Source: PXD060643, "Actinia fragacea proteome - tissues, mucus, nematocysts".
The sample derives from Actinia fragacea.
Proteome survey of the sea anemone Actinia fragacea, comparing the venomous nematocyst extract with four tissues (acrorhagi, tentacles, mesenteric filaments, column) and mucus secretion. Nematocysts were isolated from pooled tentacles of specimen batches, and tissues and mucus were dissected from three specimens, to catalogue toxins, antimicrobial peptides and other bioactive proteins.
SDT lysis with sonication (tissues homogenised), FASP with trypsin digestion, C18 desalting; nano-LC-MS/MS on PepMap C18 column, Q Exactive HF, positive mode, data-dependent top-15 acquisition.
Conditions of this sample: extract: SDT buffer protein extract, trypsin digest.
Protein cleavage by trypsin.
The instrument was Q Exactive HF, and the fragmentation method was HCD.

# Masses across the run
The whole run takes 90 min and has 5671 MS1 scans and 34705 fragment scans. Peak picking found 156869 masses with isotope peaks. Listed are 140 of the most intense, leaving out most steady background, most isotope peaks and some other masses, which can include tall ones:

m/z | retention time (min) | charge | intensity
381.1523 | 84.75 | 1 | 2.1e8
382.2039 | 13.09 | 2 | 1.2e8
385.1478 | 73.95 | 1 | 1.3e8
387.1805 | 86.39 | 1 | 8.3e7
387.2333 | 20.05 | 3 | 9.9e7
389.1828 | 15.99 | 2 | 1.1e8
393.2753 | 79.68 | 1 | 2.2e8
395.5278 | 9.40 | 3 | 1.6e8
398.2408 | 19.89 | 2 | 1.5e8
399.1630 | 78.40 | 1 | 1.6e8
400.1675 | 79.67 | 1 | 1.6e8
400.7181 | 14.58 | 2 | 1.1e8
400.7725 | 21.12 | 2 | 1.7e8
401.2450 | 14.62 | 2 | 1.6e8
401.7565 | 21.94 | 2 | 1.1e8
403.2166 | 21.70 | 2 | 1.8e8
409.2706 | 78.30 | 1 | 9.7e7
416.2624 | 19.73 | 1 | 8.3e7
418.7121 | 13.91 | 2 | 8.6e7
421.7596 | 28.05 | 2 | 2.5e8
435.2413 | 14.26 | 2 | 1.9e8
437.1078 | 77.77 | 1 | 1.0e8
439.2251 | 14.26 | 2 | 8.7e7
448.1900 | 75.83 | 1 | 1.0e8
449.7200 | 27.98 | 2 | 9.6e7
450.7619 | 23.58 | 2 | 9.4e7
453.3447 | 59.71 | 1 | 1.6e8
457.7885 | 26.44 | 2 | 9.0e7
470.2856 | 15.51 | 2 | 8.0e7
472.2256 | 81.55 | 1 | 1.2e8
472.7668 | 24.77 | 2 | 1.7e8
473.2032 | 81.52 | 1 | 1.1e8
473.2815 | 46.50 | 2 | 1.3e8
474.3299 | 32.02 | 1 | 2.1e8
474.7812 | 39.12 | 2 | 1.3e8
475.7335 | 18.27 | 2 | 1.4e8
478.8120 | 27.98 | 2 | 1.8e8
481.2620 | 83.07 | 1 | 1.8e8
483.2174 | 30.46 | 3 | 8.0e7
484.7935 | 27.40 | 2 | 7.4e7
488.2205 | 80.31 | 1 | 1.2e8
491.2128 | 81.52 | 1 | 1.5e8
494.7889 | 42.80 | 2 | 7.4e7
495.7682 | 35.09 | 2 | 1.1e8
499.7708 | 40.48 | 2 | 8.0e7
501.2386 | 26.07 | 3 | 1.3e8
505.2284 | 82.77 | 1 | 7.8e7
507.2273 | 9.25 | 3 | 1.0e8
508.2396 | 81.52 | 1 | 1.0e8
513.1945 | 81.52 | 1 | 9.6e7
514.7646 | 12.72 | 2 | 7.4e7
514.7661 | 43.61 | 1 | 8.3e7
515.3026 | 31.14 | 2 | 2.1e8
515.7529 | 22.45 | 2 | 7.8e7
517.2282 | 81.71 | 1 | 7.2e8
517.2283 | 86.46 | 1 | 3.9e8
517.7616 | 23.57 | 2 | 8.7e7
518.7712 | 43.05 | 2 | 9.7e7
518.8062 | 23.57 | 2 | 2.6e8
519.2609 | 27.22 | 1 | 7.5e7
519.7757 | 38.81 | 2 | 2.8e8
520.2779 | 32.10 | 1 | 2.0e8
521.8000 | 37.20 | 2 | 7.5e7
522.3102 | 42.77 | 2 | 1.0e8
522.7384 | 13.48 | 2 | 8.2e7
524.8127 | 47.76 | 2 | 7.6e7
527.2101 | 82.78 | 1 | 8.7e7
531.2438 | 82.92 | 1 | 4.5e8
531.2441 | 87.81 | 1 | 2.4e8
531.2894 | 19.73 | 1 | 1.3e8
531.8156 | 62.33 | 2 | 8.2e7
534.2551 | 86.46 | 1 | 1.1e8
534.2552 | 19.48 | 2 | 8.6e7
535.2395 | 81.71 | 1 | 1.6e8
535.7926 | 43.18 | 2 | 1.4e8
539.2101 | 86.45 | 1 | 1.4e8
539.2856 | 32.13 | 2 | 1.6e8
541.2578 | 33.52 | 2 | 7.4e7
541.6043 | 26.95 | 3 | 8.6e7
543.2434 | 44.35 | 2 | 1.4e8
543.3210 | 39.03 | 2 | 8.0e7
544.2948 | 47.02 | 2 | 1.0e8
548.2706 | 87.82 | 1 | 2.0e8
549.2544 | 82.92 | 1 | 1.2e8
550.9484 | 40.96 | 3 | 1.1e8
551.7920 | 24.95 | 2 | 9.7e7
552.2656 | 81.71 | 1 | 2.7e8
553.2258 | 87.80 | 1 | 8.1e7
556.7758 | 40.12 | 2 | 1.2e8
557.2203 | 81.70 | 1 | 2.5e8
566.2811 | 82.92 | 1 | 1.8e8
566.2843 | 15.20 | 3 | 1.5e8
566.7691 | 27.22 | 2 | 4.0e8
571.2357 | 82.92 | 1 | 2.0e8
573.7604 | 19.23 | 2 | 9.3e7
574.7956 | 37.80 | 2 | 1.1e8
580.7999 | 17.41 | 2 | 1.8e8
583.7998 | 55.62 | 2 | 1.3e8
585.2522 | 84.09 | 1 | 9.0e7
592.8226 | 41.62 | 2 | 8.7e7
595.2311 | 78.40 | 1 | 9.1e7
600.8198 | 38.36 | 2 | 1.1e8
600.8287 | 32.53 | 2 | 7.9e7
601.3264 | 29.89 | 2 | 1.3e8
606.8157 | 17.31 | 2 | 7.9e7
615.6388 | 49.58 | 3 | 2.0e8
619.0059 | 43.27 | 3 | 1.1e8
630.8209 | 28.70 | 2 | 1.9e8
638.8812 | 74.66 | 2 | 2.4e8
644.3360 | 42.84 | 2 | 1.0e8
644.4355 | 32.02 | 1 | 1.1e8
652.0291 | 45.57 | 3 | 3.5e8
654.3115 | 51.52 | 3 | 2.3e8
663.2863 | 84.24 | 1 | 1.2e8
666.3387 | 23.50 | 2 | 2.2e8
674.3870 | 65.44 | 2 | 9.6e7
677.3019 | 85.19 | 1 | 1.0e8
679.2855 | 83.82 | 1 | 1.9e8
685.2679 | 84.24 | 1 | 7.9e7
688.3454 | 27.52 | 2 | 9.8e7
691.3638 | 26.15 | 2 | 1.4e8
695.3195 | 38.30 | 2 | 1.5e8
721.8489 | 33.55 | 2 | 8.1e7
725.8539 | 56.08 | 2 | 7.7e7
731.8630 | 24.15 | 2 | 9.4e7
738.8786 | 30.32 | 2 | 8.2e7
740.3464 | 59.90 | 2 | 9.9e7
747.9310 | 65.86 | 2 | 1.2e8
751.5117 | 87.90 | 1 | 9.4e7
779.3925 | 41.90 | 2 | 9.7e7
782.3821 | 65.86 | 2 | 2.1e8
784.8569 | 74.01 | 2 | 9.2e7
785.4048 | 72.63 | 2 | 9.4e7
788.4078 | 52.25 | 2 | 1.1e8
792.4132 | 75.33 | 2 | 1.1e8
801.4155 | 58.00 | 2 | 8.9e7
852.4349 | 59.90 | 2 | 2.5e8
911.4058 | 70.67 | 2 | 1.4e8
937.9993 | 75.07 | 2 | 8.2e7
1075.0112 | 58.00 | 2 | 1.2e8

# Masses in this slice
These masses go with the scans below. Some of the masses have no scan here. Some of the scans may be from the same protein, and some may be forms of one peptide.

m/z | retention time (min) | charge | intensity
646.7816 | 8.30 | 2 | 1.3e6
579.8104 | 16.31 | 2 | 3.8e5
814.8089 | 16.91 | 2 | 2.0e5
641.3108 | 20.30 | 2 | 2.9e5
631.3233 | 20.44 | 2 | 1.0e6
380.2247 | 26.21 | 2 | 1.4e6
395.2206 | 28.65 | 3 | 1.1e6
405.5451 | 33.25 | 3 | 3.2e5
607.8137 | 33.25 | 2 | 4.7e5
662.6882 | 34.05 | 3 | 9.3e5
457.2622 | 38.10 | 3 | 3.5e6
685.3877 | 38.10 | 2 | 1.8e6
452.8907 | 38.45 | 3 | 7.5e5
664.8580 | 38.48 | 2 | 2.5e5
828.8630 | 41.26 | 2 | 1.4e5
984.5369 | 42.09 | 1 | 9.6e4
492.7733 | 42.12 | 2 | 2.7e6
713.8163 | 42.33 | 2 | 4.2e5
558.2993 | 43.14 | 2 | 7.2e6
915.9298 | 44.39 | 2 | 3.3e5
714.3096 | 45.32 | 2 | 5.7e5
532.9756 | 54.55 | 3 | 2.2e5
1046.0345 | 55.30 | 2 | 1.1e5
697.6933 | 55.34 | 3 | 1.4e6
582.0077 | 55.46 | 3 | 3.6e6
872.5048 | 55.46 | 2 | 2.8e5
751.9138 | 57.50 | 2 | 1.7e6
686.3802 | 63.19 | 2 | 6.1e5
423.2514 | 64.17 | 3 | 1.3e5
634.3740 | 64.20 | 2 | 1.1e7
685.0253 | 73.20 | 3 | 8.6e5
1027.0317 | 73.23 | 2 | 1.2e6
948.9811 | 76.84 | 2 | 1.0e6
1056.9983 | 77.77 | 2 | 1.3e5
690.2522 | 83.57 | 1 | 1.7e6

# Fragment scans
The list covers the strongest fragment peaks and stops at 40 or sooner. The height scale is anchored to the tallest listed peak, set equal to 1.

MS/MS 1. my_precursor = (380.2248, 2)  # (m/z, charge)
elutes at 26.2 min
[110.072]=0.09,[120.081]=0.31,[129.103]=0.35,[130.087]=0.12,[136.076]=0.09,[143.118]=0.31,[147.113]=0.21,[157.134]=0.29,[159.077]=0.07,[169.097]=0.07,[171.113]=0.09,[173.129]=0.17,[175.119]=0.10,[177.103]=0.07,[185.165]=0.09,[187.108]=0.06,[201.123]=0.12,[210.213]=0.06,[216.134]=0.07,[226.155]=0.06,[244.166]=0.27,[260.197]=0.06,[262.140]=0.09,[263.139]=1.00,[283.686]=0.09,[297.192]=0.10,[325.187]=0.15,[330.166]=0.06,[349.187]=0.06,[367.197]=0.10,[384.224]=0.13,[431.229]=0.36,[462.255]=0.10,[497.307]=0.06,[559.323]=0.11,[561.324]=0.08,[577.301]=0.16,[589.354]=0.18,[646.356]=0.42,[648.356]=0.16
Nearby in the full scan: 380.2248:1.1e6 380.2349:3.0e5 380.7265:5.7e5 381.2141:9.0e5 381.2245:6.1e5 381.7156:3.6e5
Proposed peptides: {"ISKPAPF": 0.95}
Peaks accounted for: 263.139 [y2]; 431.229 [y4]; 559.323 [y5]; 646.356 [y6]; 201.123 [b2]; 497.307 [b5]; 173.129 [a2]; 297.192 [internal-KPA]; 384.224 [internal-SKPA]; 120.081 [immonium F]

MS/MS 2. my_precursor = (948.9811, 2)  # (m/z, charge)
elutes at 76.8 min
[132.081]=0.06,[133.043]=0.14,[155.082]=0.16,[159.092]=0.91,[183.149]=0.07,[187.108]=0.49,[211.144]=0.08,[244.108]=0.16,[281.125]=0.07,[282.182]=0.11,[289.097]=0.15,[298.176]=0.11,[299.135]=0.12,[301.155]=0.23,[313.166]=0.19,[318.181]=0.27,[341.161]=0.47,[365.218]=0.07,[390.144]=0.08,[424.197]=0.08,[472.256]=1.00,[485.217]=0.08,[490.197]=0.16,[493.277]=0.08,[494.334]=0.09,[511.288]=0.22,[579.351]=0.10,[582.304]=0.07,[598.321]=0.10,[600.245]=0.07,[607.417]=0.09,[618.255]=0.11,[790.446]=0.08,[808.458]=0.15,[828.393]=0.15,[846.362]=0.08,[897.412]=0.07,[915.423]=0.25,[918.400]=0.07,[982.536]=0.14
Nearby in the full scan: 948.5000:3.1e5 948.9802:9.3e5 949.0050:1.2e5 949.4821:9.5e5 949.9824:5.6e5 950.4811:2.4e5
Proposed peptides: {"GAC[+57.0215]TLDPLSPLATQPGWI": 0.90}
Peaks accounted for: 318.181 [y2]; 472.256 [y4]; 982.536 [y9]; 289.097 [b3]; 390.144 [b4]; 618.255 [b6]; 828.393 [b8]; 915.423 [b9]; 485.217 [b5-H2O]; 600.245 [b6-H2O]; 897.412 [b9-H2O]; 155.082 [internal-PG]; 183.149 [internal-PL-CO]; 211.144 [internal-PL]; 244.108 [internal-GW]; 282.182 [internal-PLA]; 298.176 [internal-PLS]; 341.161 [internal-PGW]; 490.197 [internal-C[+57.0215]TLD]; 511.288 [internal-PLATQ]; 579.351 [internal-PLSPLA]; 133.043 [immonium C(cam)]; 159.092 [immonium W]

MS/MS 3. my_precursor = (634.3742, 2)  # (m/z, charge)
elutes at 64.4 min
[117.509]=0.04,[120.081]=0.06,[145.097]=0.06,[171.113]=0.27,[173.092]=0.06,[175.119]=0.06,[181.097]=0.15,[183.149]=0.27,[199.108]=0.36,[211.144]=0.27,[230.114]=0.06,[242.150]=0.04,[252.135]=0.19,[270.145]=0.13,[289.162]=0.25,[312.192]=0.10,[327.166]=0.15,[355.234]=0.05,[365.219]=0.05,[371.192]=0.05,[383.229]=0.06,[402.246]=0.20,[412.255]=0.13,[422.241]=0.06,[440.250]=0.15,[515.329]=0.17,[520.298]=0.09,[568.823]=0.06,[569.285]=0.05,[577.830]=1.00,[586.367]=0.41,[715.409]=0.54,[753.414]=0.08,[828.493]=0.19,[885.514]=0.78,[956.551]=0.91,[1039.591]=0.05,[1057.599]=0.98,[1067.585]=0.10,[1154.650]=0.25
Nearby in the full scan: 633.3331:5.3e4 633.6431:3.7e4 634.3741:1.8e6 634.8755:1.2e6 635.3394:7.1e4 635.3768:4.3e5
Proposed peptides: {"IPTAGLEALIGGR": 0.99}
Peaks accounted for: 175.119 [y1]; 289.162 [y3]; 402.246 [y4]; 515.329 [y5]; 586.367 [y6]; 715.409 [y7]; 828.493 [y8]; 885.514 [y9]; 956.551 [y10]; 1057.599 [y11]; 1154.650 [y12]; 577.830 [y12++]; 211.144 [b2]; 312.192 [b3]; 383.229 [b4]; 440.250 [b5]; 753.414 [b8]; 1039.591 [y11-H2O]; 520.298 [y11-H2O++]; 568.823 [y12-H2O++]; 365.219 [b4-H2O]; 422.241 [b5-H2O]; 183.149 [a2]; 355.234 [a4]; 412.255 [a5]; 145.097 [internal-TA-CO]; 171.113 [internal-GL]; 173.092 [internal-TA]; 181.097 [internal-PT-H2O]; 199.108 [internal-PT]; 230.114 [internal-TAG]; 242.150 [internal-AGL]; 252.135 [internal-PTA-H2O]; 270.145 [internal-PTA]; 327.166 [internal-PTAG]; 371.192 [internal-AGLE]

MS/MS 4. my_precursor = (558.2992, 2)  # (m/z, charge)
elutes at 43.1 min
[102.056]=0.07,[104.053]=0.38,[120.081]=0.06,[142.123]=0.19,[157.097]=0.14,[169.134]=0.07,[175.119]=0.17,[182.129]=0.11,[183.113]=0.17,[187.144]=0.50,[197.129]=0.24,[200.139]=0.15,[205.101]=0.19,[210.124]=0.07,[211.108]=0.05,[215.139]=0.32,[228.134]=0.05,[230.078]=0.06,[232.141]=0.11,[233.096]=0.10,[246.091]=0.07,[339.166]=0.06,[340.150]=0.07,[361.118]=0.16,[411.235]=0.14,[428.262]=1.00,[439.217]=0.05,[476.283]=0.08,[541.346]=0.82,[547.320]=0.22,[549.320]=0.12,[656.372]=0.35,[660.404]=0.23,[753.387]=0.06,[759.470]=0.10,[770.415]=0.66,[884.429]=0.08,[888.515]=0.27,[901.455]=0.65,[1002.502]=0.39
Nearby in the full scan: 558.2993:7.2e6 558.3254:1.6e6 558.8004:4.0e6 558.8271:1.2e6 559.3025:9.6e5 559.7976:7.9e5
Proposed peptides: {"ITMNDLPVGR": 0.99}
Peaks accounted for: 175.119 [y1]; 232.141 [y2]; 428.262 [y4]; 541.346 [y5]; 656.372 [y6]; 770.415 [y7]; 901.455 [y8]; 1002.502 [y9]; 215.139 [b2]; 411.235 [y4-NH3]; 753.387 [y7-NH3]; 884.429 [y8-NH3]; 197.129 [b2-H2O]; 187.144 [a2]; 157.097 [internal-VG]; 205.101 [internal-TM-CO]; 230.078 [internal-ND]; 233.096 [internal-TM]; 246.091 [internal-MN]; 361.118 [internal-MND]; 104.053 [immonium M]

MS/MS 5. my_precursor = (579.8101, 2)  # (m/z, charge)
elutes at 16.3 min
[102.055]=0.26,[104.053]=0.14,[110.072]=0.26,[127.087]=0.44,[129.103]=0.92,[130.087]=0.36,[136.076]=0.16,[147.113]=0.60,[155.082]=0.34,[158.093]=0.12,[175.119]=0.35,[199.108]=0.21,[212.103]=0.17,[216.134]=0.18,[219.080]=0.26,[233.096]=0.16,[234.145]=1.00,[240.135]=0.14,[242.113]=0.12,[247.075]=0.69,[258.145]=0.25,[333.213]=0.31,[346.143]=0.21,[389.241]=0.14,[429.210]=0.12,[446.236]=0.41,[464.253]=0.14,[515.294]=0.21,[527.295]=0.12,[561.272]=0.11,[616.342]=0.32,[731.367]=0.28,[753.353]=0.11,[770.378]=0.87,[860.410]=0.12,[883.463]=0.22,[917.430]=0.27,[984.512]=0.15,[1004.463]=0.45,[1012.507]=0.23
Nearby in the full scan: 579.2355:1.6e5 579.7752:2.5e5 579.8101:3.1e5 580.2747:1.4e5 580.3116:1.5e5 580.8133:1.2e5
Proposed peptides: {"RQELQDLEK": 0.98}
Peaks accounted for: 147.113 [y1]; 389.241 [y3]; 527.295 [b4]; 770.378 [b6]; 883.463 [b7]; 1012.507 [b8]; 129.103 [y1-H2O]; 130.087 [y1-NH3]; 258.145 [y2-H2O]; 753.353 [b6-NH3]; 984.512 [a8]; 102.055 [immonium E]

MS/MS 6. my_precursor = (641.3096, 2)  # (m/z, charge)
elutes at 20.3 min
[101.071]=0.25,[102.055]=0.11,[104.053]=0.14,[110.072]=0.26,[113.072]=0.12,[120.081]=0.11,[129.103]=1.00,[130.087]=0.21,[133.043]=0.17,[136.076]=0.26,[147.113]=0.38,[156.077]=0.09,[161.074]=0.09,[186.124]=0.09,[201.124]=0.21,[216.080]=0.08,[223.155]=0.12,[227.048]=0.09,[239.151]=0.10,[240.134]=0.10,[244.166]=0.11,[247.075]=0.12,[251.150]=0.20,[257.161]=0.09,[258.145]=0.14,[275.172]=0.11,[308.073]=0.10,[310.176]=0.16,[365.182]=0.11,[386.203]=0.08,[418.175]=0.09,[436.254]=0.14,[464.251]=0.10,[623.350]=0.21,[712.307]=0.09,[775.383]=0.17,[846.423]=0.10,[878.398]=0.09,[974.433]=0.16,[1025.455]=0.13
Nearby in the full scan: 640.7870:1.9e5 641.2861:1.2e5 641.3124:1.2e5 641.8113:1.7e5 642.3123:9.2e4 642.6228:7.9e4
Proposed peptides: {"KQFDEMVEQK": 0.90}
Peaks accounted for: 147.113 [y1]; 275.172 [y2]; 1025.455 [y8]; 257.161 [b2]; 129.103 [y1-H2O]; 130.087 [y1-NH3]; 258.145 [y2-NH3]; 386.203 [y3-H2O]; 239.151 [b2-H2O]; 240.134 [b2-NH3]; 101.071 [immonium Q]; 102.055 [immonium E]; 104.053 [immonium M]; 120.081 [immonium F]

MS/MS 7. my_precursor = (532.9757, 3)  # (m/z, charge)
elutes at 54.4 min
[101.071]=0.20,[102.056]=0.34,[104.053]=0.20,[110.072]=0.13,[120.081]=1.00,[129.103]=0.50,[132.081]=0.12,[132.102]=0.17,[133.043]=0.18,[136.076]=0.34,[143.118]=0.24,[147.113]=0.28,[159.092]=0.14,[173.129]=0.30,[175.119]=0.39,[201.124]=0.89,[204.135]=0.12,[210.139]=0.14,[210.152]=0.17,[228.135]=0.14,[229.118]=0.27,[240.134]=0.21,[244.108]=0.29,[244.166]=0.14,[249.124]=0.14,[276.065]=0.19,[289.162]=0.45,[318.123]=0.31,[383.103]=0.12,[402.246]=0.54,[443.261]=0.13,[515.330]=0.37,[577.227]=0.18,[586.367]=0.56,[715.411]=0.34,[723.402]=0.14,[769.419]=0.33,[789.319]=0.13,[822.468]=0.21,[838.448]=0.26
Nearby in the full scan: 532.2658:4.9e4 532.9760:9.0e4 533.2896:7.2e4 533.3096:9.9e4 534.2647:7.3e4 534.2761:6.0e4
Against scan 3, this peptide measures about 329.17 Da heavier. The peaks in common include scan 3's y1, y3, y4, y5, y6 and y7. Moved by the same mass: that scan's b5 to 769.419 (b8 here).
Proposed peptides: {"NSKIPTAGLEALIGGR": 0.99}
Peaks accounted for: 175.119 [y1]; 289.162 [y3]; 402.246 [y4]; 515.330 [y5]; 586.367 [y6]; 715.411 [y7]; 443.261 [b4]; 769.419 [b8]; 228.135 [internal-IGG]; 102.056 [immonium E]

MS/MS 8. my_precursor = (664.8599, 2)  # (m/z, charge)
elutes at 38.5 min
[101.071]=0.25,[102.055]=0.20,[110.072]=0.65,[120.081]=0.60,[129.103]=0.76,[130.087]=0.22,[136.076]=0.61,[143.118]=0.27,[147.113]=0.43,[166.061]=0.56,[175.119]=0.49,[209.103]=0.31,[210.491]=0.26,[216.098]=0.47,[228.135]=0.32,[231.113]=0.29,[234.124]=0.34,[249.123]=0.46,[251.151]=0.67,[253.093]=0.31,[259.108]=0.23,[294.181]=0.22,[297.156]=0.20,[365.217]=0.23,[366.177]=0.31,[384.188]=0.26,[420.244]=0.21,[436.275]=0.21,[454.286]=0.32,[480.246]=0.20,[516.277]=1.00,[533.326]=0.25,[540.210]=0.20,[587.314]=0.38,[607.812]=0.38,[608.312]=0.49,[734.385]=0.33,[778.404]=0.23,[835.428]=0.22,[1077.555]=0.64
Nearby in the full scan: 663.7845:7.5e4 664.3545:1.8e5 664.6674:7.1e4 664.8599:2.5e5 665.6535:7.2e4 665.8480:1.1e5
Proposed peptides: {"IHDALAQVDAFK with an M+1 precursor": 0.99}
Peaks accounted for: 147.113 [y1]; 294.181 [y2]; 365.217 [y3]; 480.246 [y4]; 778.404 [y7]; 1077.555 [y10]; 607.812 [y11++]; 251.151 [b2]; 366.177 [b3]; 129.103 [y1-H2O]; 130.087 [y1-NH3]; 101.071 [immonium Q]; 110.072 [immonium H]; 120.081 [immonium F]; 608.312 [y11++ isotope]

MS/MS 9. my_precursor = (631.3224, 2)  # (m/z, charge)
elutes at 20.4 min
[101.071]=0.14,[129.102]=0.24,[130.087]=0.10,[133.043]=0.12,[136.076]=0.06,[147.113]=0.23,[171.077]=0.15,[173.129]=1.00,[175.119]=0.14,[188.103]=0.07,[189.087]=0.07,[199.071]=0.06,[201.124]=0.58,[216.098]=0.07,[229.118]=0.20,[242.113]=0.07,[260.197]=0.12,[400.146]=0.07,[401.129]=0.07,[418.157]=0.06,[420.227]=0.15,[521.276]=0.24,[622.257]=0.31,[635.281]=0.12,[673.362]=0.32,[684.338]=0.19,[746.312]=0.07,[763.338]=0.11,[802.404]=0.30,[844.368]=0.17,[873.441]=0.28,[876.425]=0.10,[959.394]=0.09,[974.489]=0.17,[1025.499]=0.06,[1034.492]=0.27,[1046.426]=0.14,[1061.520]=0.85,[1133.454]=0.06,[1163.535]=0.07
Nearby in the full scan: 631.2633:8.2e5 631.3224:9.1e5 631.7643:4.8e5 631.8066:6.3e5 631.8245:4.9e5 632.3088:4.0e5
Proposed peptides: {"TVSTAEGQELAR": 0.99}
Peaks accounted for: 175.119 [y1]; 673.362 [y6]; 802.404 [y7]; 873.441 [y8]; 974.489 [y9]; 1061.520 [y10]; 201.124 [b2]; 173.129 [a2]; 171.077 [internal-ST-H2O]; 189.087 [internal-ST]; 101.071 [immonium Q]
Probable second peptide in the scan: QSSDC[+57.0215]YTC[+57.0215]LK/2 at m/z 631.26, with 147.113 [y1]; 216.098 [b2]; 260.197 [y2]; 418.157 [b4]; 420.227 [y3]; 521.276 [y4]; 684.338 [y5]; 844.368 [y6]; 959.394 [y7]; 1046.426 [y8]; 1133.454 [y9]

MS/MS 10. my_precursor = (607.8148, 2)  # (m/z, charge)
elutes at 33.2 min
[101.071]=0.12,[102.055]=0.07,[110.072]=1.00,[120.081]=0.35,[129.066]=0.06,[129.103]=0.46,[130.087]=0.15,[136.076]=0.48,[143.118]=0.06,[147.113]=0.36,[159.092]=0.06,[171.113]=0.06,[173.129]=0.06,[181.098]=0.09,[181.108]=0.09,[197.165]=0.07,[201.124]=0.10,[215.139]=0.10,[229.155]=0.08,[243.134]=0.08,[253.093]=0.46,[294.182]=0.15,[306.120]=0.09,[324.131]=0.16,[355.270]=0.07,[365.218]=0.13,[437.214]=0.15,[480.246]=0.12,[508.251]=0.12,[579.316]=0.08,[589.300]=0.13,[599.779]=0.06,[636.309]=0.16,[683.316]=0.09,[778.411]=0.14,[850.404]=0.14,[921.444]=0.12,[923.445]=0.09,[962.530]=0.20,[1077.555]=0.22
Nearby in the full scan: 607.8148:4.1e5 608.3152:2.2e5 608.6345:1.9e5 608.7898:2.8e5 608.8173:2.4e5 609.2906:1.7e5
Proposed peptides: {"HDALAQVDAFK": 0.99}
Peaks accounted for: 147.113 [y1]; 294.182 [y2]; 365.218 [y3]; 480.246 [y4]; 579.316 [y5]; 778.411 [y7]; 962.530 [y9]; 1077.555 [y10]; 253.093 [b2]; 324.131 [b3]; 437.214 [b4]; 508.251 [b5]; 636.309 [b6]; 850.404 [b8]; 921.444 [b9]; 129.103 [y1-H2O]; 130.087 [y1-NH3]; 306.120 [b3-H2O]; 101.071 [immonium Q]; 110.072 [immonium H]; 120.081 [immonium F]

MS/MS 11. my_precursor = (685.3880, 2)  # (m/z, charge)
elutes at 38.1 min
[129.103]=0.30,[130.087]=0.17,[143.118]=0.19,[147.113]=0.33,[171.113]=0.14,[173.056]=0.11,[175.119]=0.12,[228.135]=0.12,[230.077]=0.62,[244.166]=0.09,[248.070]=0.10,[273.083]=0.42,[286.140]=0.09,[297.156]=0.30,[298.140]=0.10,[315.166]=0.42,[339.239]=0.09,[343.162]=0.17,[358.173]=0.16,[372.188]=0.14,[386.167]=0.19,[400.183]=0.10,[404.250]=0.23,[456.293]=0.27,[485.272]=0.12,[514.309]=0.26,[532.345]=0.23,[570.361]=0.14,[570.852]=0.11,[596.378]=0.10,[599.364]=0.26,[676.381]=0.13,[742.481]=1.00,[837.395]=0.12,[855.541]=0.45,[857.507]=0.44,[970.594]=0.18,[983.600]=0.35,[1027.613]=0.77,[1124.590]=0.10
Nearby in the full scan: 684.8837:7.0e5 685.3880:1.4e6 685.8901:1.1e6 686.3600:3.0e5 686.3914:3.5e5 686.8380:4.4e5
Proposed peptides: {"GDGLGLDPIKGTVK": 0.99}
Peaks accounted for: 147.113 [y1]; 404.250 [y4]; 532.345 [y5]; 742.481 [y7]; 857.507 [y8]; 970.594 [y9]; 1027.613 [y10]; 514.309 [y10++]; 570.852 [y11++]; 599.364 [y12++]; 173.056 [b2]; 230.077 [b3]; 343.162 [b4]; 400.183 [b5]; 1124.590 [b12]; 129.103 [y1-H2O]; 130.087 [y1-NH3]; 315.166 [a4]; 372.188 [a5]; 676.381 [prec-H2O++]; 143.118 [internal-GL-CO]; 171.113 [internal-GL]; 228.135 [internal-GLG]; 286.140 [internal-DGL]; 339.239 [internal-PIK]; 596.378 [internal-PIKGTV]

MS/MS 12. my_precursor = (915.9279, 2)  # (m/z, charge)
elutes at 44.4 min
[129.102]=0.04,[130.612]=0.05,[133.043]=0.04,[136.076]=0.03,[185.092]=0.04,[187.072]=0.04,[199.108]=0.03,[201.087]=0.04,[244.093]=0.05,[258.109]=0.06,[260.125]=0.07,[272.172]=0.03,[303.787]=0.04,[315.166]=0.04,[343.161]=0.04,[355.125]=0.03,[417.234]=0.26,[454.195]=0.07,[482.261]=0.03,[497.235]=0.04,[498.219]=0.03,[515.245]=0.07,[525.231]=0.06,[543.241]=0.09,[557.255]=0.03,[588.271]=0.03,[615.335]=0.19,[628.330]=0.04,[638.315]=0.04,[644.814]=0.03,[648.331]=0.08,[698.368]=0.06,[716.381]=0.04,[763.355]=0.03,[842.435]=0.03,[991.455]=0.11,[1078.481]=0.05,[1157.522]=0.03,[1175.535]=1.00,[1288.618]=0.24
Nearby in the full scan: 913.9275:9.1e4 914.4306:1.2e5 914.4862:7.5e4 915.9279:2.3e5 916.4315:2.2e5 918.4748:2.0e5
Proposed peptides: {"AEGEGVLPSPMDTSSTPR": 0.90}
Peaks accounted for: 272.172 [y2]; 648.331 [y6]; 763.355 [y7]; 991.455 [y9]; 1078.481 [y10]; 1175.535 [y11]; 588.271 [y11++]; 1288.618 [y12]; 644.814 [y12++]; 201.087 [b2]; 258.109 [b3]; 543.241 [b6]; 1157.522 [y11-H2O]; 525.231 [b6-H2O]; 638.315 [b7-H2O]; 515.245 [a6]; 185.092 [internal-PS]; 187.072 [internal-EG]; 199.108 [internal-TP]; 244.093 [internal-GEG]; 343.161 [internal-GEGV]

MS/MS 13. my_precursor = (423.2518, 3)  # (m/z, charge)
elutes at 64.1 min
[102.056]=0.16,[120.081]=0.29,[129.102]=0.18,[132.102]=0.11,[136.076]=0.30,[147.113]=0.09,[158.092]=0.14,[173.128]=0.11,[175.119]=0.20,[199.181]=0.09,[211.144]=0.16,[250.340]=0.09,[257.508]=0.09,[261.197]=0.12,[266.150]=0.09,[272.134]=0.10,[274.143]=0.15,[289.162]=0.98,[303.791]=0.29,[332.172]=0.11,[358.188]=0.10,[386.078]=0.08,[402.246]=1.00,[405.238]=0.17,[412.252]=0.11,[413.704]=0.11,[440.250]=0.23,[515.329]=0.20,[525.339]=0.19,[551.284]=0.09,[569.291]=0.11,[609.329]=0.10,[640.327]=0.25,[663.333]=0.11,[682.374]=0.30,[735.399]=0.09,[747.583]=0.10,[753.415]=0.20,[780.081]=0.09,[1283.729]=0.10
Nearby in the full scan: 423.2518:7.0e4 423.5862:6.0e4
Same neutral mass as scan 3, in a different charge state and at about the same time. Recurring here: that scan's b2, b5, b8, y1, y3, y4 and y5.
Proposed peptides: {"IPTAGLEALIGGR": 0.98}
Peaks accounted for: 175.119 [y1]; 289.162 [y3]; 402.246 [y4]; 515.329 [y5]; 211.144 [b2]; 440.250 [b5]; 682.374 [b7]; 753.415 [b8]; 158.092 [y1-NH3]; 272.134 [y3-NH3]; 735.399 [b8-H2O]; 412.252 [a5]; 569.291 [internal-PTAGLE]; 102.056 [immonium E]

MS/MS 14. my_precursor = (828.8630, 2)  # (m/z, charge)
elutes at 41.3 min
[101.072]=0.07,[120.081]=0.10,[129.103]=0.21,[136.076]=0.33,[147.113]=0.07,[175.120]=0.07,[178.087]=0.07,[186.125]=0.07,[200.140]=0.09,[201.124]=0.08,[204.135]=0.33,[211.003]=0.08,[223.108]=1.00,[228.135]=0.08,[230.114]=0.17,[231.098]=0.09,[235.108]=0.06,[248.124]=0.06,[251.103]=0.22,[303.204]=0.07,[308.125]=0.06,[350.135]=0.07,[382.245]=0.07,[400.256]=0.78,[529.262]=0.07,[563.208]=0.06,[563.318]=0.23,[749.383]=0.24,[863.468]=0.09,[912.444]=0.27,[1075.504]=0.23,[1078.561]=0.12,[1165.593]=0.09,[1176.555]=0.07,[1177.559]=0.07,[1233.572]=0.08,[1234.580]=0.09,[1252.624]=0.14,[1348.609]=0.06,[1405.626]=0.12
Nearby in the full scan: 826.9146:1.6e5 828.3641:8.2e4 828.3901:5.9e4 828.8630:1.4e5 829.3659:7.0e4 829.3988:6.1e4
Proposed peptides: {"SYGDGTYYGEYPVGK with an M+1 precursor": 0.90}
Peaks accounted for: 147.113 [y1]; 204.135 [y2]; 303.204 [y3]; 400.256 [y4]; 563.318 [y5]; 749.383 [y7]; 912.444 [y8]; 1075.504 [y9]; 1176.555 [y10]; 1233.572 [y11]; 1348.609 [y12]; 1405.626 [y13]; 251.103 [b2]; 308.125 [b3]; 129.103 [y1-H2O]; 186.125 [y2-H2O]; 382.245 [y4-H2O]; 563.208 [b6-H2O]; 223.108 [a2]; 350.135 [internal-YGE]; 136.076 [immonium Y]; 1177.559 [y10 isotope]; 1234.580 [y11 isotope]

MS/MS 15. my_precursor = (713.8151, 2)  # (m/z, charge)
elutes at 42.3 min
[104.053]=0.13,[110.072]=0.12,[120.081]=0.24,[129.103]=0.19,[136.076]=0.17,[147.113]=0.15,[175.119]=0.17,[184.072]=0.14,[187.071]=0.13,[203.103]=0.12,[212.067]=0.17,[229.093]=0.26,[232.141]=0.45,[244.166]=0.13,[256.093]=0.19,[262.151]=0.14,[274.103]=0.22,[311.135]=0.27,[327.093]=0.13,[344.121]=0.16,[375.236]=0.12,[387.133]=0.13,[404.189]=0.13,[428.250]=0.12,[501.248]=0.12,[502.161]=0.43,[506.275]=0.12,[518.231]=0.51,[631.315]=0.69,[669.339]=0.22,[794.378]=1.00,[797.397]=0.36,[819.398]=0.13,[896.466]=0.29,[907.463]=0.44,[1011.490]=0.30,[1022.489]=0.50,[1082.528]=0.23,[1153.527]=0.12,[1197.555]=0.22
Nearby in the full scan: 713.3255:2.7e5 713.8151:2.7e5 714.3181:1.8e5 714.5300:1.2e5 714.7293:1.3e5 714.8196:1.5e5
Proposed peptides: {"EGSMDLYINGDGR": 0.90}
Peaks accounted for: 175.119 [y1]; 232.141 [y2]; 404.189 [y4]; 518.231 [y5]; 631.315 [y6]; 794.378 [y7]; 907.463 [y8]; 1022.489 [y9]; 1153.527 [y10]; 187.071 [b2]; 274.103 [b3]; 256.093 [b3-H2O]; 387.133 [b4-H2O]; 502.161 [b5-H2O]; 344.121 [internal-NGDG]; 104.053 [immonium M]; 136.076 [immonium Y]

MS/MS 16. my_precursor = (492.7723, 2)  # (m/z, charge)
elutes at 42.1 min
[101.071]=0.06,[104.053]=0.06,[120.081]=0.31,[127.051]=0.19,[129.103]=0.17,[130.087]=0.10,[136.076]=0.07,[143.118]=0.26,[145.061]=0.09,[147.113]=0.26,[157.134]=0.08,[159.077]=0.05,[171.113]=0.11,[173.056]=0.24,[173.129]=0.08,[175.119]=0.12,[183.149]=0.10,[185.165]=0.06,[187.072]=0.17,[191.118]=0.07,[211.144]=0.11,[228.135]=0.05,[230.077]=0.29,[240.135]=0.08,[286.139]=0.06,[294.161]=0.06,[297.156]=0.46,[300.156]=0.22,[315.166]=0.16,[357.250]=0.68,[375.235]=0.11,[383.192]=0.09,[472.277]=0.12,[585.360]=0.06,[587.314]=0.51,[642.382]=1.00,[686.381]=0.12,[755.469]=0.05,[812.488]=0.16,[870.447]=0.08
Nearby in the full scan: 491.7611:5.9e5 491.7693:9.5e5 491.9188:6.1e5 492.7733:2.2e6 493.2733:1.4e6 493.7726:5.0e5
Relative to scan 11, this peptide measures about 385.23 Da lighter. Shared peaks include scan 11's b2, b3 and y1. Shifted by that mass: scan 11's y7 to 357.250 (y3 here), y8 to 472.277 (y4 here), y9 to 585.360 (y5 here), y10 to 642.382 (y6 here).
Proposed peptides: {"GDGLGLDPIK": 0.99}
Peaks accounted for: 147.113 [y1]; 357.250 [y3]; 472.277 [y4]; 585.360 [y5]; 642.382 [y6]; 755.469 [y7]; 812.488 [y8]; 173.056 [b2]; 230.077 [b3]; 129.103 [y1-H2O]; 130.087 [y1-NH3]; 145.061 [a2]; 143.118 [internal-GL-CO]; 171.113 [internal-GL]; 183.149 [internal-PI-CO]; 211.144 [internal-PI]; 228.135 [internal-GLG]; 286.139 [internal-DGL]; 383.192 [internal-GLDP]

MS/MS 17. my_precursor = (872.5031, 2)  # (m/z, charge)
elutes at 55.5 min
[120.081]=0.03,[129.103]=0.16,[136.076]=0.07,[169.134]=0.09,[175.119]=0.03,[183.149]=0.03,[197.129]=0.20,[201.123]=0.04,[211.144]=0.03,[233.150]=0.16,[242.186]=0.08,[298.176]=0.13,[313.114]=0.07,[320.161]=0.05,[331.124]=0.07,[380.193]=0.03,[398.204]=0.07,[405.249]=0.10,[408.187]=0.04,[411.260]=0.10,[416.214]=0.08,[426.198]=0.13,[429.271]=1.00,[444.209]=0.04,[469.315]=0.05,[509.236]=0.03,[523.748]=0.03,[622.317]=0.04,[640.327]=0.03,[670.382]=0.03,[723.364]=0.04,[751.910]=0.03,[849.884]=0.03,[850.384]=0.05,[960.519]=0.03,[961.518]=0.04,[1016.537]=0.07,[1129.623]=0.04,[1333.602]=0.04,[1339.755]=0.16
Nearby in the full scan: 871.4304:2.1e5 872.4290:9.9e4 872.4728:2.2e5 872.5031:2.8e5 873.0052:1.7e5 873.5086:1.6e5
Proposed peptides: {"LKYPLLSDLNQQIAK": 0.90}
Peaks accounted for: 1016.537 [y9]; 1129.623 [y10]; 1339.755 [y12]; 670.382 [y12++]; 751.910 [y13++]; 242.186 [b2]; 405.249 [b3]; 129.103 [y1-H2O]; 201.123 [y2-NH3]; 136.076 [immonium Y]

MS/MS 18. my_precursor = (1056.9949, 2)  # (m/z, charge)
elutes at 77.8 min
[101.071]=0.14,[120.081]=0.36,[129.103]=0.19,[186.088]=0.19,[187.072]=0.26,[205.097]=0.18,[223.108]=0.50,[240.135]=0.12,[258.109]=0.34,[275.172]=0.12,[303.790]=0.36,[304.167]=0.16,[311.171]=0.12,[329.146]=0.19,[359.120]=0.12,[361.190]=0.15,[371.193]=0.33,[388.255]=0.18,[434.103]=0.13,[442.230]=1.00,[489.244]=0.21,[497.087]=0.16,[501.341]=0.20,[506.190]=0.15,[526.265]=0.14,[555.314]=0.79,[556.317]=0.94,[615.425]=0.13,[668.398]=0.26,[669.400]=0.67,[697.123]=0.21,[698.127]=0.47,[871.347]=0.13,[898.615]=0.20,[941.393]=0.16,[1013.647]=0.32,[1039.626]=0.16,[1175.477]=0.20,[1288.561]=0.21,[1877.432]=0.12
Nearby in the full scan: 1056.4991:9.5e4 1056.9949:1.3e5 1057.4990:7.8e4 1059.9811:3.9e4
Proposed peptides: no confident match

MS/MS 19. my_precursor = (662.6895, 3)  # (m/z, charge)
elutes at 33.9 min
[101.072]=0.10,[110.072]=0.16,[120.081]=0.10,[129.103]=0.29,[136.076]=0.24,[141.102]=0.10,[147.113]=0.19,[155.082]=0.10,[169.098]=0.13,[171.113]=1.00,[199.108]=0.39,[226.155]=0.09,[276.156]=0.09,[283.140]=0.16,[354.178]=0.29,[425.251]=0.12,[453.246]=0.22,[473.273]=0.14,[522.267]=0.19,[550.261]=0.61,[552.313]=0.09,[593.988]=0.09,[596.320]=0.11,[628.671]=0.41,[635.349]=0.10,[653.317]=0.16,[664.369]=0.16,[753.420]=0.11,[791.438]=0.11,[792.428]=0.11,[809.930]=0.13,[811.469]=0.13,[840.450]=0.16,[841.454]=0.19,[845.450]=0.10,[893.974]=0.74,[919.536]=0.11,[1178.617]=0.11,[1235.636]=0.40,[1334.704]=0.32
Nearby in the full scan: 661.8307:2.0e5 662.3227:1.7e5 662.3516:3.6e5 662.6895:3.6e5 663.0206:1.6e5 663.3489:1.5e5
Proposed peptides: {"KFEFVVQIEMSQTGLTK with an M+1 precursor": 0.35, "GILGGPGLPGKDGFNGSKGEK with an M+1 precursor": 0.20, "other": 0.45}
Peaks accounted for (best match): 147.113 [y1]; 1235.636 [y11]; 1334.704 [y12]; 129.103 [y1-H2O]; 101.072 [immonium Q]; 120.081 [immonium F]

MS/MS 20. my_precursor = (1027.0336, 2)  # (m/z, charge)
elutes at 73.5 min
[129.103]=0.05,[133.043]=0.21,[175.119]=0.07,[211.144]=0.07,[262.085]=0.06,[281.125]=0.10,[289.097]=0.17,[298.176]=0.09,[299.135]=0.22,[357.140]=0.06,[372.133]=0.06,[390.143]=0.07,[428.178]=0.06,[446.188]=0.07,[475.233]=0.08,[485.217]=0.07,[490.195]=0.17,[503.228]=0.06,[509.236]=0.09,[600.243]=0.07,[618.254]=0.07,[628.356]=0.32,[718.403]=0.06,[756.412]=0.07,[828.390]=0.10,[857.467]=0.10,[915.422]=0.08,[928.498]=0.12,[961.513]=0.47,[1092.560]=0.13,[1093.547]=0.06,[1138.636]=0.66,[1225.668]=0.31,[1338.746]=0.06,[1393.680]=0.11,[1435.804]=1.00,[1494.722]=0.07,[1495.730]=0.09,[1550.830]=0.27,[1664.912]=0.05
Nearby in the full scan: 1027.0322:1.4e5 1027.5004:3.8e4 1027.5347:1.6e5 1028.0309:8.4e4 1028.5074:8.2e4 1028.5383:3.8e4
Relative to scan 2, the neutral mass is about 156.10 Da heavier. Recurring here: that scan's b3, b4, b6, b8 and b9. Moved by the same mass: scan 2's y4 to 628.356 (y5 here), y9 to 1138.636 (y10 here).
Proposed peptides: {"GAC[+57.0215]TLDPLSPLATQPGWIR": 0.99}
Peaks accounted for: 175.119 [y1]; 628.356 [y5]; 756.412 [y6]; 857.467 [y7]; 928.498 [y8]; 1138.636 [y10]; 1225.668 [y11]; 1338.746 [y12]; 1435.804 [y13]; 718.403 [y13++]; 1550.830 [y14]; 289.097 [b3]; 390.143 [b4]; 503.228 [b5]; 618.254 [b6]; 828.390 [b8]; 915.422 [b9]; 372.133 [b4-H2O]; 485.217 [b5-H2O]; 600.243 [b6-H2O]; 475.233 [a5]; 211.144 [internal-PL]; 262.085 [internal-C[+57.0215]T]; 298.176 [internal-PLS]; 490.195 [internal-C[+57.0215]TLD]; 133.043 [immonium C(cam)]

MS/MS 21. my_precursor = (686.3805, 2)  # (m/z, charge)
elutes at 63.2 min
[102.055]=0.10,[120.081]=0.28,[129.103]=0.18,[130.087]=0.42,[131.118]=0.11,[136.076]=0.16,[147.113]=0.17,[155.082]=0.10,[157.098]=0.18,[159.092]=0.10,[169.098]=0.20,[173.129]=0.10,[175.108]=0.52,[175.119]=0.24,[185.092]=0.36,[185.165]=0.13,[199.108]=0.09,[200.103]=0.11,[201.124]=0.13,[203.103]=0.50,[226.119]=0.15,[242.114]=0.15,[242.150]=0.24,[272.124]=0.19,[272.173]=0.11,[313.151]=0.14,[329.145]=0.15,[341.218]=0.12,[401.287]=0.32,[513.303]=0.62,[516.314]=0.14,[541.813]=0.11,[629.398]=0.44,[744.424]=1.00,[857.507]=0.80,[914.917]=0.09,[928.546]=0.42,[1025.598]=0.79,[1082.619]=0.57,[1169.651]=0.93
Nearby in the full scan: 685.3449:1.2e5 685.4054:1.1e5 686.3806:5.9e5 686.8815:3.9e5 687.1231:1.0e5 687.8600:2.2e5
Proposed peptides: {"TTSGPALDLDILR": 0.99}
Peaks accounted for: 175.119 [y1]; 401.287 [y3]; 516.314 [y4]; 629.398 [y5]; 744.424 [y6]; 857.507 [y7]; 928.546 [y8]; 1025.598 [y9]; 513.303 [y9++]; 1082.619 [y10]; 541.813 [y10++]; 1169.651 [y11]; 203.103 [b2]; 185.092 [b2-H2O]; 272.124 [b3-H2O]; 329.145 [b4-H2O]; 175.108 [a2]; 155.082 [internal-GP]; 169.098 [internal-PA]; 226.119 [internal-GPA]; 242.114 [internal-SGP]; 313.151 [internal-SGPA]

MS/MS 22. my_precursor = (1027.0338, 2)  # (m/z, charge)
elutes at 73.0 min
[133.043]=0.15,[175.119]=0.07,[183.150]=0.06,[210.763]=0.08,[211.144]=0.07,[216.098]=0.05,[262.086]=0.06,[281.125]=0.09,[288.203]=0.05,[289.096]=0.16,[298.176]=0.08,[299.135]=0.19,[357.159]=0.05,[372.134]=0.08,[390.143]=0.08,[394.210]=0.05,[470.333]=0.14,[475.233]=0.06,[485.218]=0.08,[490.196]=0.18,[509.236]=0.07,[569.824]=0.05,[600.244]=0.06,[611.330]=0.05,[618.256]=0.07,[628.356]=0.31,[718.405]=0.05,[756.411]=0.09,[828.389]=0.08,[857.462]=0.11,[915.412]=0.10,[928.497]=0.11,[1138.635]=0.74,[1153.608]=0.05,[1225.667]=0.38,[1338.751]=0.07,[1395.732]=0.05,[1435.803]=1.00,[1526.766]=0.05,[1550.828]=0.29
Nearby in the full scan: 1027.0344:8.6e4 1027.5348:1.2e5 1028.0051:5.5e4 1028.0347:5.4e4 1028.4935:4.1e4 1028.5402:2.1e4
The same precursor as scan 20. Recurring here: that scan's y7, y8, y10, y11, y12, y13, y13++ and y14.
Proposed peptides: {"GAC[+57.0215]TLDPLSPLATQPGWIR": 0.99}
Peaks accounted for: 175.119 [y1]; 288.203 [y2]; 628.356 [y5]; 756.411 [y6]; 857.462 [y7]; 928.497 [y8]; 1138.635 [y10]; 569.824 [y10++]; 1225.667 [y11]; 1338.751 [y12]; 1435.803 [y13]; 718.405 [y13++]; 1550.828 [y14]; 289.096 [b3]; 390.143 [b4]; 618.256 [b6]; 828.389 [b8]; 611.330 [y5-NH3]; 372.134 [b4-H2O]; 485.218 [b5-H2O]; 600.244 [b6-H2O]; 183.150 [internal-PL-CO]; 211.144 [internal-PL]; 262.086 [internal-C[+57.0215]T]; 298.176 [internal-PLS]; 490.196 [internal-C[+57.0215]TLD]; 133.043 [immonium C(cam)]

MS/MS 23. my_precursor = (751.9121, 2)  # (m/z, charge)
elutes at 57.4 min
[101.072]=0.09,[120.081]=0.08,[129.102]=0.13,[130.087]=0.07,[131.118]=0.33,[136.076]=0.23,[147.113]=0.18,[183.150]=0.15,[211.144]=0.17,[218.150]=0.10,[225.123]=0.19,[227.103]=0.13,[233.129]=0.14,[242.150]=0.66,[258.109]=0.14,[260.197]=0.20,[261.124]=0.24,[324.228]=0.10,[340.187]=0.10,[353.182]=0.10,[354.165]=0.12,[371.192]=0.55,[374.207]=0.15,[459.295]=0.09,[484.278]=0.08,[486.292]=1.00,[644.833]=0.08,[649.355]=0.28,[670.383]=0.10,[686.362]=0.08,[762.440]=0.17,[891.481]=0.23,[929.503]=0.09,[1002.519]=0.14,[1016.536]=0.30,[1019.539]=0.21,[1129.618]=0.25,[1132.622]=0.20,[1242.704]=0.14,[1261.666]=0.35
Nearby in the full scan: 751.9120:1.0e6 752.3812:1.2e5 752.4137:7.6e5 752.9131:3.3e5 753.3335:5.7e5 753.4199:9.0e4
Against scan 17, this peptide measures about 241.18 Da lighter. The peaks in common include that scan's y9, y10 and y12++.
Proposed peptides: {"YPLLSDLNQQIAK": 0.90}
Peaks accounted for: 147.113 [y1]; 218.150 [y2]; 459.295 [y4]; 929.503 [y8]; 1016.536 [y9]; 1129.618 [y10]; 1242.704 [y11]; 670.383 [y12++]; 261.124 [b2]; 374.207 [b3]; 129.102 [y1-H2O]; 130.087 [y1-NH3]; 233.129 [a2]; 324.228 [internal-PLL]; 101.072 [immonium Q]; 136.076 [immonium Y]

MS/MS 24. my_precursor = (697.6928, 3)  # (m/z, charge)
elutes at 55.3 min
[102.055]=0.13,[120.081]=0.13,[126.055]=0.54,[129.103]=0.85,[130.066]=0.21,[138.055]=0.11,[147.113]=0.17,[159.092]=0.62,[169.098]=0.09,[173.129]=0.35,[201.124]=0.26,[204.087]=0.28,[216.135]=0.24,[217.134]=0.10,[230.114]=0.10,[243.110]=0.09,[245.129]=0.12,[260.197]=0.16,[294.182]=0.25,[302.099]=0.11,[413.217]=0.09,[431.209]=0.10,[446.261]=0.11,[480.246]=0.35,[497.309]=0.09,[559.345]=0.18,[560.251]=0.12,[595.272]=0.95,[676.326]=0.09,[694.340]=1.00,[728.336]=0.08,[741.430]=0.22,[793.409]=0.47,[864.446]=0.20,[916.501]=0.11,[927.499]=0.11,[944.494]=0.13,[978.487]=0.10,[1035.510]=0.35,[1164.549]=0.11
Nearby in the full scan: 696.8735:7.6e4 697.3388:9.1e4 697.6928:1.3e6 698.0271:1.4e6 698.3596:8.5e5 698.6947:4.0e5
Proposed peptides: {"ISKPAPFWEGNAVVN[+0.9840]GEFK": 0.99}
Peaks accounted for: 147.113 [y1]; 294.182 [y2]; 480.246 [y4]; 595.272 [y5]; 694.340 [y6]; 793.409 [y7]; 864.446 [y8]; 978.487 [y9]; 1035.510 [y10]; 1164.549 [y11]; 201.124 [b2]; 497.309 [b5]; 741.430 [b7]; 129.103 [y1-H2O]; 676.326 [y6-H2O]; 173.129 [a2]; 169.098 [internal-PA]; 216.135 [internal-SK]; 217.134 [internal-PF-CO]; 243.110 [internal-GNA]; 245.129 [internal-PF]; 302.099 [internal-N[+0.9840]GE]; 413.217 [internal-PAPF]; 431.209 [internal-PFW]; 560.251 [internal-PFWE]; 728.336 [internal-PAPFWE]; 102.055 [immonium E]; 120.081 [immonium F]; 159.092 [immonium W]

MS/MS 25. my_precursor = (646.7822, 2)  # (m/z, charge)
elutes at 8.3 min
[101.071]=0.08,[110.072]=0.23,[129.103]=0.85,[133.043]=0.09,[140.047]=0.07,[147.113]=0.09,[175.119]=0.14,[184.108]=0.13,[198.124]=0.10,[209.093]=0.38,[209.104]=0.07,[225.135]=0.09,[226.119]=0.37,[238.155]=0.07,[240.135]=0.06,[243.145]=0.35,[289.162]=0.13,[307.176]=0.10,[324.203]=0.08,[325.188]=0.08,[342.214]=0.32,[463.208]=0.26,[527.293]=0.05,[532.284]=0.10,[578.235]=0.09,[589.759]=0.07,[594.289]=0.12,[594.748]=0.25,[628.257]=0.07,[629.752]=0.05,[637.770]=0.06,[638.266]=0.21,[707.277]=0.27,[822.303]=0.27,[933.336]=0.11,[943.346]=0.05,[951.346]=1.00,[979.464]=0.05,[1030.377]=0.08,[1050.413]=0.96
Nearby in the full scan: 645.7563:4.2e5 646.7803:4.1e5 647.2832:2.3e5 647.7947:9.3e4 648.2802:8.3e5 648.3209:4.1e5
Proposed peptides: {"NKVEDEDQC[+57.0215]R": 0.99}
Peaks accounted for: 175.119 [y1]; 463.208 [y3]; 578.235 [y4]; 707.277 [y5]; 822.303 [y6]; 951.346 [y7]; 1050.413 [y8]; 589.759 [y9++]; 243.145 [b2]; 342.214 [b3]; 933.336 [y7-H2O]; 225.135 [b2-H2O]; 226.119 [b2-NH3]; 324.203 [b3-H2O]; 325.188 [b3-NH3]; 637.770 [prec-H2O++]; 638.266 [prec-NH3++]; 101.071 [immonium Q]; 133.043 [immonium C(cam)]

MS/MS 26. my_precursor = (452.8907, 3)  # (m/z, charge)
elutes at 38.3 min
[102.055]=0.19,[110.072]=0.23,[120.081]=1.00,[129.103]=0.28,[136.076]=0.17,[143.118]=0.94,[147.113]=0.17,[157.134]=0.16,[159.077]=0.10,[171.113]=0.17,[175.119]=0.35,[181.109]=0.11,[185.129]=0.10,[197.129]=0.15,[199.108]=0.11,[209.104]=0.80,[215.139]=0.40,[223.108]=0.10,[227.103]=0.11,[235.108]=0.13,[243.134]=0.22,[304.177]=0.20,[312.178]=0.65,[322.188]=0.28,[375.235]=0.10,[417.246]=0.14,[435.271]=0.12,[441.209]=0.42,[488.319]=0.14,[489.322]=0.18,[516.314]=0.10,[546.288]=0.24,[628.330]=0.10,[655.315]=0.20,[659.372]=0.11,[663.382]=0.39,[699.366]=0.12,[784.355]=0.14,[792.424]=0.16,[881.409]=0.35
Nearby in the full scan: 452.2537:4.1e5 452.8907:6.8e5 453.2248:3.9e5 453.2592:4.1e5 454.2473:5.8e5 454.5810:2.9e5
Proposed peptides: {"GITGFPEDIDHR": 0.99}
Peaks accounted for: 175.119 [y1]; 312.178 [y2]; 655.315 [y5]; 784.355 [y6]; 881.409 [y7]; 441.209 [y7++]; 171.113 [b2]; 143.118 [a2]; 159.077 [internal-TG]; 197.129 [internal-IT-H2O]; 199.108 [internal-PE-CO]; 215.139 [internal-IT]; 227.103 [internal-PE]; 102.055 [immonium E]; 110.072 [immonium H]; 120.081 [immonium F]

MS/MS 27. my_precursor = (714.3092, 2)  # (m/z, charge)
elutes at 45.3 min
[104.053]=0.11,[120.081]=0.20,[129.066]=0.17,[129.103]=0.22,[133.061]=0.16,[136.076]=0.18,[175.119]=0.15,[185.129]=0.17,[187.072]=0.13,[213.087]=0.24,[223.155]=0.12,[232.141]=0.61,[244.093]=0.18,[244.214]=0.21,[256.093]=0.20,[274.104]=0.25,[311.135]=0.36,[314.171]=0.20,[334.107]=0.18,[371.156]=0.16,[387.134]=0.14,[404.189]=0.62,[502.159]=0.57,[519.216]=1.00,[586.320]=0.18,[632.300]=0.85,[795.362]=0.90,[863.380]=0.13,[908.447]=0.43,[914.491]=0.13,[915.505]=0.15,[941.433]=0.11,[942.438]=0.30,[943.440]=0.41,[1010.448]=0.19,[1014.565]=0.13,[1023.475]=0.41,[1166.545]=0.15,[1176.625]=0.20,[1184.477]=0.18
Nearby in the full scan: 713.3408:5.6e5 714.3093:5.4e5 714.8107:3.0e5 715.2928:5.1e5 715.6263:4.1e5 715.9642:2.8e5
Against scan 15, this peptide measures about 0.99 Da heavier. Shared peaks include that scan's b2, b3, y1, y2 and y4. Moved by the same mass: scan 15's y5 to 519.216, y6 to 632.300, y7 to 795.362, y8 to 908.447, y9 to 1023.475.
Proposed peptides: {"EGSMDLYIN[+0.9840]GDGR": 0.99}
Peaks accounted for: 175.119 [y1]; 232.141 [y2]; 404.189 [y4]; 519.216 [y5]; 632.300 [y6]; 795.362 [y7]; 908.447 [y8]; 1023.475 [y9]; 187.072 [b2]; 274.104 [b3]; 256.093 [b3-H2O]; 387.134 [b4-H2O]; 502.159 [b5-H2O]; 334.107 [internal-SMD]; 104.053 [immonium M]; 136.076 [immonium Y]

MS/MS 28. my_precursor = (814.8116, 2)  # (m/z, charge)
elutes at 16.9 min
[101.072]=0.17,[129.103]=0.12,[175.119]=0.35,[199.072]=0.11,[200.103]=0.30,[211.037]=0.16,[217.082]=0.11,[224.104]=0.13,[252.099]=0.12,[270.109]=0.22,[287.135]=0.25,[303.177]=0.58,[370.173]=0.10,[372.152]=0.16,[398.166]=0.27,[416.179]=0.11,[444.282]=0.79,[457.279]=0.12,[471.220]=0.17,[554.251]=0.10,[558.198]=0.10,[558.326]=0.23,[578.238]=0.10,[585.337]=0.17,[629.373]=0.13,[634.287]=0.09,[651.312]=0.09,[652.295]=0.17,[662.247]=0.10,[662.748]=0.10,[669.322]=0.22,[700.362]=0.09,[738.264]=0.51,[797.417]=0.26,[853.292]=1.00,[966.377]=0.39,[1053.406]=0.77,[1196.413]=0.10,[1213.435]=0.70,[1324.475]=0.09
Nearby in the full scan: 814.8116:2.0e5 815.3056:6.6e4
Proposed peptides: {"ESAQC[+57.0215]SIDC[+57.0215]C[+57.0215]DQR": 0.99}
Peaks accounted for: 175.119 [y1]; 303.177 [y2]; 578.238 [y4]; 738.264 [y5]; 853.292 [y6]; 966.377 [y7]; 1053.406 [y8]; 1213.435 [y9]; 217.082 [b2]; 416.179 [b4]; 1196.413 [y9-NH3]; 1324.475 [y10-NH3]; 662.247 [y10-H2O++]; 662.748 [y10-NH3++]; 199.072 [b2-H2O]; 270.109 [b3-H2O]; 398.166 [b4-H2O]; 558.198 [b5-H2O]; 200.103 [internal-AQ]; 287.135 [internal-SAQ]; 101.072 [immonium Q]

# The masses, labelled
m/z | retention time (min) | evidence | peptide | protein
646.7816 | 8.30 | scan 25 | NKVEDEDQC[+57.0215]R | thioredoxin-dependent peroxiredoxin (A0A6P8IL11)
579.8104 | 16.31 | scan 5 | RQELQDLEK | Eukaryotic translation initiation factor 3 subunit A (A0A6P8H2E0)
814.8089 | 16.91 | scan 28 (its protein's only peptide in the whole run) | ESAQC[+57.0215]SIDC[+57.0215]C[+57.0215]DQR | Uncharacterized protein LOC116291965 (A0A6P8HQV6) (rests on one peptide)
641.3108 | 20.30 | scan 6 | KQFDEMVEQK | Eukaryotic translation initiation factor 3 subunit A (A0A6P8H2E0)
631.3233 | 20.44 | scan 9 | TVSTAEGQELAR | Ras-like protein RAS2 (A0A6P8H372)
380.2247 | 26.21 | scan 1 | ISKPAPF | thioredoxin-dependent peroxiredoxin (A0A6P8IL11)
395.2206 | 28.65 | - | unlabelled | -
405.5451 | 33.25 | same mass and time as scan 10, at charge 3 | HDALAQVDAFK | Maleylacetoacetate isomerase-like (A0A6P8I5L9)
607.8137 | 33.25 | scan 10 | HDALAQVDAFK | Maleylacetoacetate isomerase-like (A0A6P8I5L9)
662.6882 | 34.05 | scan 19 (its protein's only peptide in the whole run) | KFEFVVQIEMSQTGLTK with an M+1 precursor (only a guess) | Vacuolar protein sorting-associated protein 13A-like (A0A6P8HV15), if the peptide is right (rests on one peptide)
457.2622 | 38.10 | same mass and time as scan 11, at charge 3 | GDGLGLDPIKGTVK | Uncharacterized protein LOC116306272 (A0A6P8IXM4)
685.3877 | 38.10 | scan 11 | GDGLGLDPIKGTVK | Uncharacterized protein LOC116306272 (A0A6P8IXM4)
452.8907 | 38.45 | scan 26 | GITGFPEDIDHR | Calcium-transporting ATPase (A0A6P8ICL2)
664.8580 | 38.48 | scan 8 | IHDALAQVDAFK with an M+1 precursor | Maleylacetoacetate isomerase-like (A0A6P8I5L9)
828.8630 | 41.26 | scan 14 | SYGDGTYYGEYPVGK with an M+1 precursor | Uncharacterized protein LOC116306272 (A0A6P8IXM4)
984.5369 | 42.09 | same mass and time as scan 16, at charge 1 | GDGLGLDPIK | Uncharacterized protein LOC116306272 (A0A6P8IXM4)
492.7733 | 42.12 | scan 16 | GDGLGLDPIK | Uncharacterized protein LOC116306272 (A0A6P8IXM4)
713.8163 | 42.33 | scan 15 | EGSMDLYINGDGR | Uncharacterized protein LOC116306272 (A0A6P8IXM4)
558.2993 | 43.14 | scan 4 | ITMNDLPVGR | thioredoxin-dependent peroxiredoxin (A0A6P8IL11)
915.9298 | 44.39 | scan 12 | AEGEGVLPSPMDTSSTPR | Large proline-rich protein BAG6 (A0A6P8HQV2)
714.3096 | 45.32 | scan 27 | EGSMDLYIN[+0.9840]GDGR | Uncharacterized protein LOC116306272 (A0A6P8IXM4)
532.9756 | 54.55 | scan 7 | NSKIPTAGLEALIGGR | Uncharacterized protein LOC116306272 (A0A6P8IXM4)
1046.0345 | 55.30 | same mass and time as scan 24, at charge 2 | ISKPAPFWEGNAVVN[+0.9840]GEFK | thioredoxin-dependent peroxiredoxin (A0A6P8IL11)
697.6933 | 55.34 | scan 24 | ISKPAPFWEGNAVVN[+0.9840]GEFK | thioredoxin-dependent peroxiredoxin (A0A6P8IL11)
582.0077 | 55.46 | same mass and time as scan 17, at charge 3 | LKYPLLSDLNQQIAK | thioredoxin-dependent peroxiredoxin (A0A6P8IL11)
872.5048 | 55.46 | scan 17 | LKYPLLSDLNQQIAK | thioredoxin-dependent peroxiredoxin (A0A6P8IL11)
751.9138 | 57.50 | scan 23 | YPLLSDLNQQIAK | thioredoxin-dependent peroxiredoxin (A0A6P8IL11)
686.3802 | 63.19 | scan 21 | TTSGPALDLDILR | Large proline-rich protein BAG6 (A0A6P8HQV2)
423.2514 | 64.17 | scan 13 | IPTAGLEALIGGR | Uncharacterized protein LOC116306272 (A0A6P8IXM4)
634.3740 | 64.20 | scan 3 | IPTAGLEALIGGR | Uncharacterized protein LOC116306272 (A0A6P8IXM4)
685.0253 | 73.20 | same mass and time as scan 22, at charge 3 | GAC[+57.0215]TLDPLSPLATQPGWIR | Uncharacterized protein LOC116306272 (A0A6P8IXM4)
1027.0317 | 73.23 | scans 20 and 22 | GAC[+57.0215]TLDPLSPLATQPGWIR | Uncharacterized protein LOC116306272 (A0A6P8IXM4)
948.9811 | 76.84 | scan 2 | GAC[+57.0215]TLDPLSPLATQPGWI | Uncharacterized protein LOC116306272 (A0A6P8IXM4)
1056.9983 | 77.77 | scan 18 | unlabelled | -
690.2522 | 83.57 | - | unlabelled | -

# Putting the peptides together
- Scans 1, 4, 17, 23, 24 and 25: 6 peptides of thioredoxin-dependent peroxiredoxin (LOC116302337, A0A6P8IL11, Actinia tenebrosa). These scans cover residues 31-40, 66-84, 157-171 and 199-208 of its 262 residues.
- Scans 2, 3, 7, 11, 13, 14, 15, 16, 20, 22 and 27: 8 peptides of Uncharacterized protein LOC116306272 (LOC116306272, A0A6P8IXM4, Actinia tenebrosa). These scans cover residues 42-75, 99-112, 125-137 and 175-190 of its 376 residues.
- Scans 5 and 6: 2 peptides of Eukaryotic translation initiation factor 3 subunit A (LOC116287107, A0A6P8H2E0, Actinia tenebrosa). These scans cover residues 625-633 and 777-786 of its 1192 residues.
- Scans 8 and 10: 2 peptides of Maleylacetoacetate isomerase-like (LOC116296398, A0A6P8I5L9, Actinia tenebrosa). These scans cover residues 189-200 of its 218 residues.
- Scans 12 and 21: 2 peptides of Large proline-rich protein BAG6 (LOC116291962, A0A6P8HQV2, Actinia tenebrosa). These scans cover residues 186-203 and 639-651 of its 1113 residues.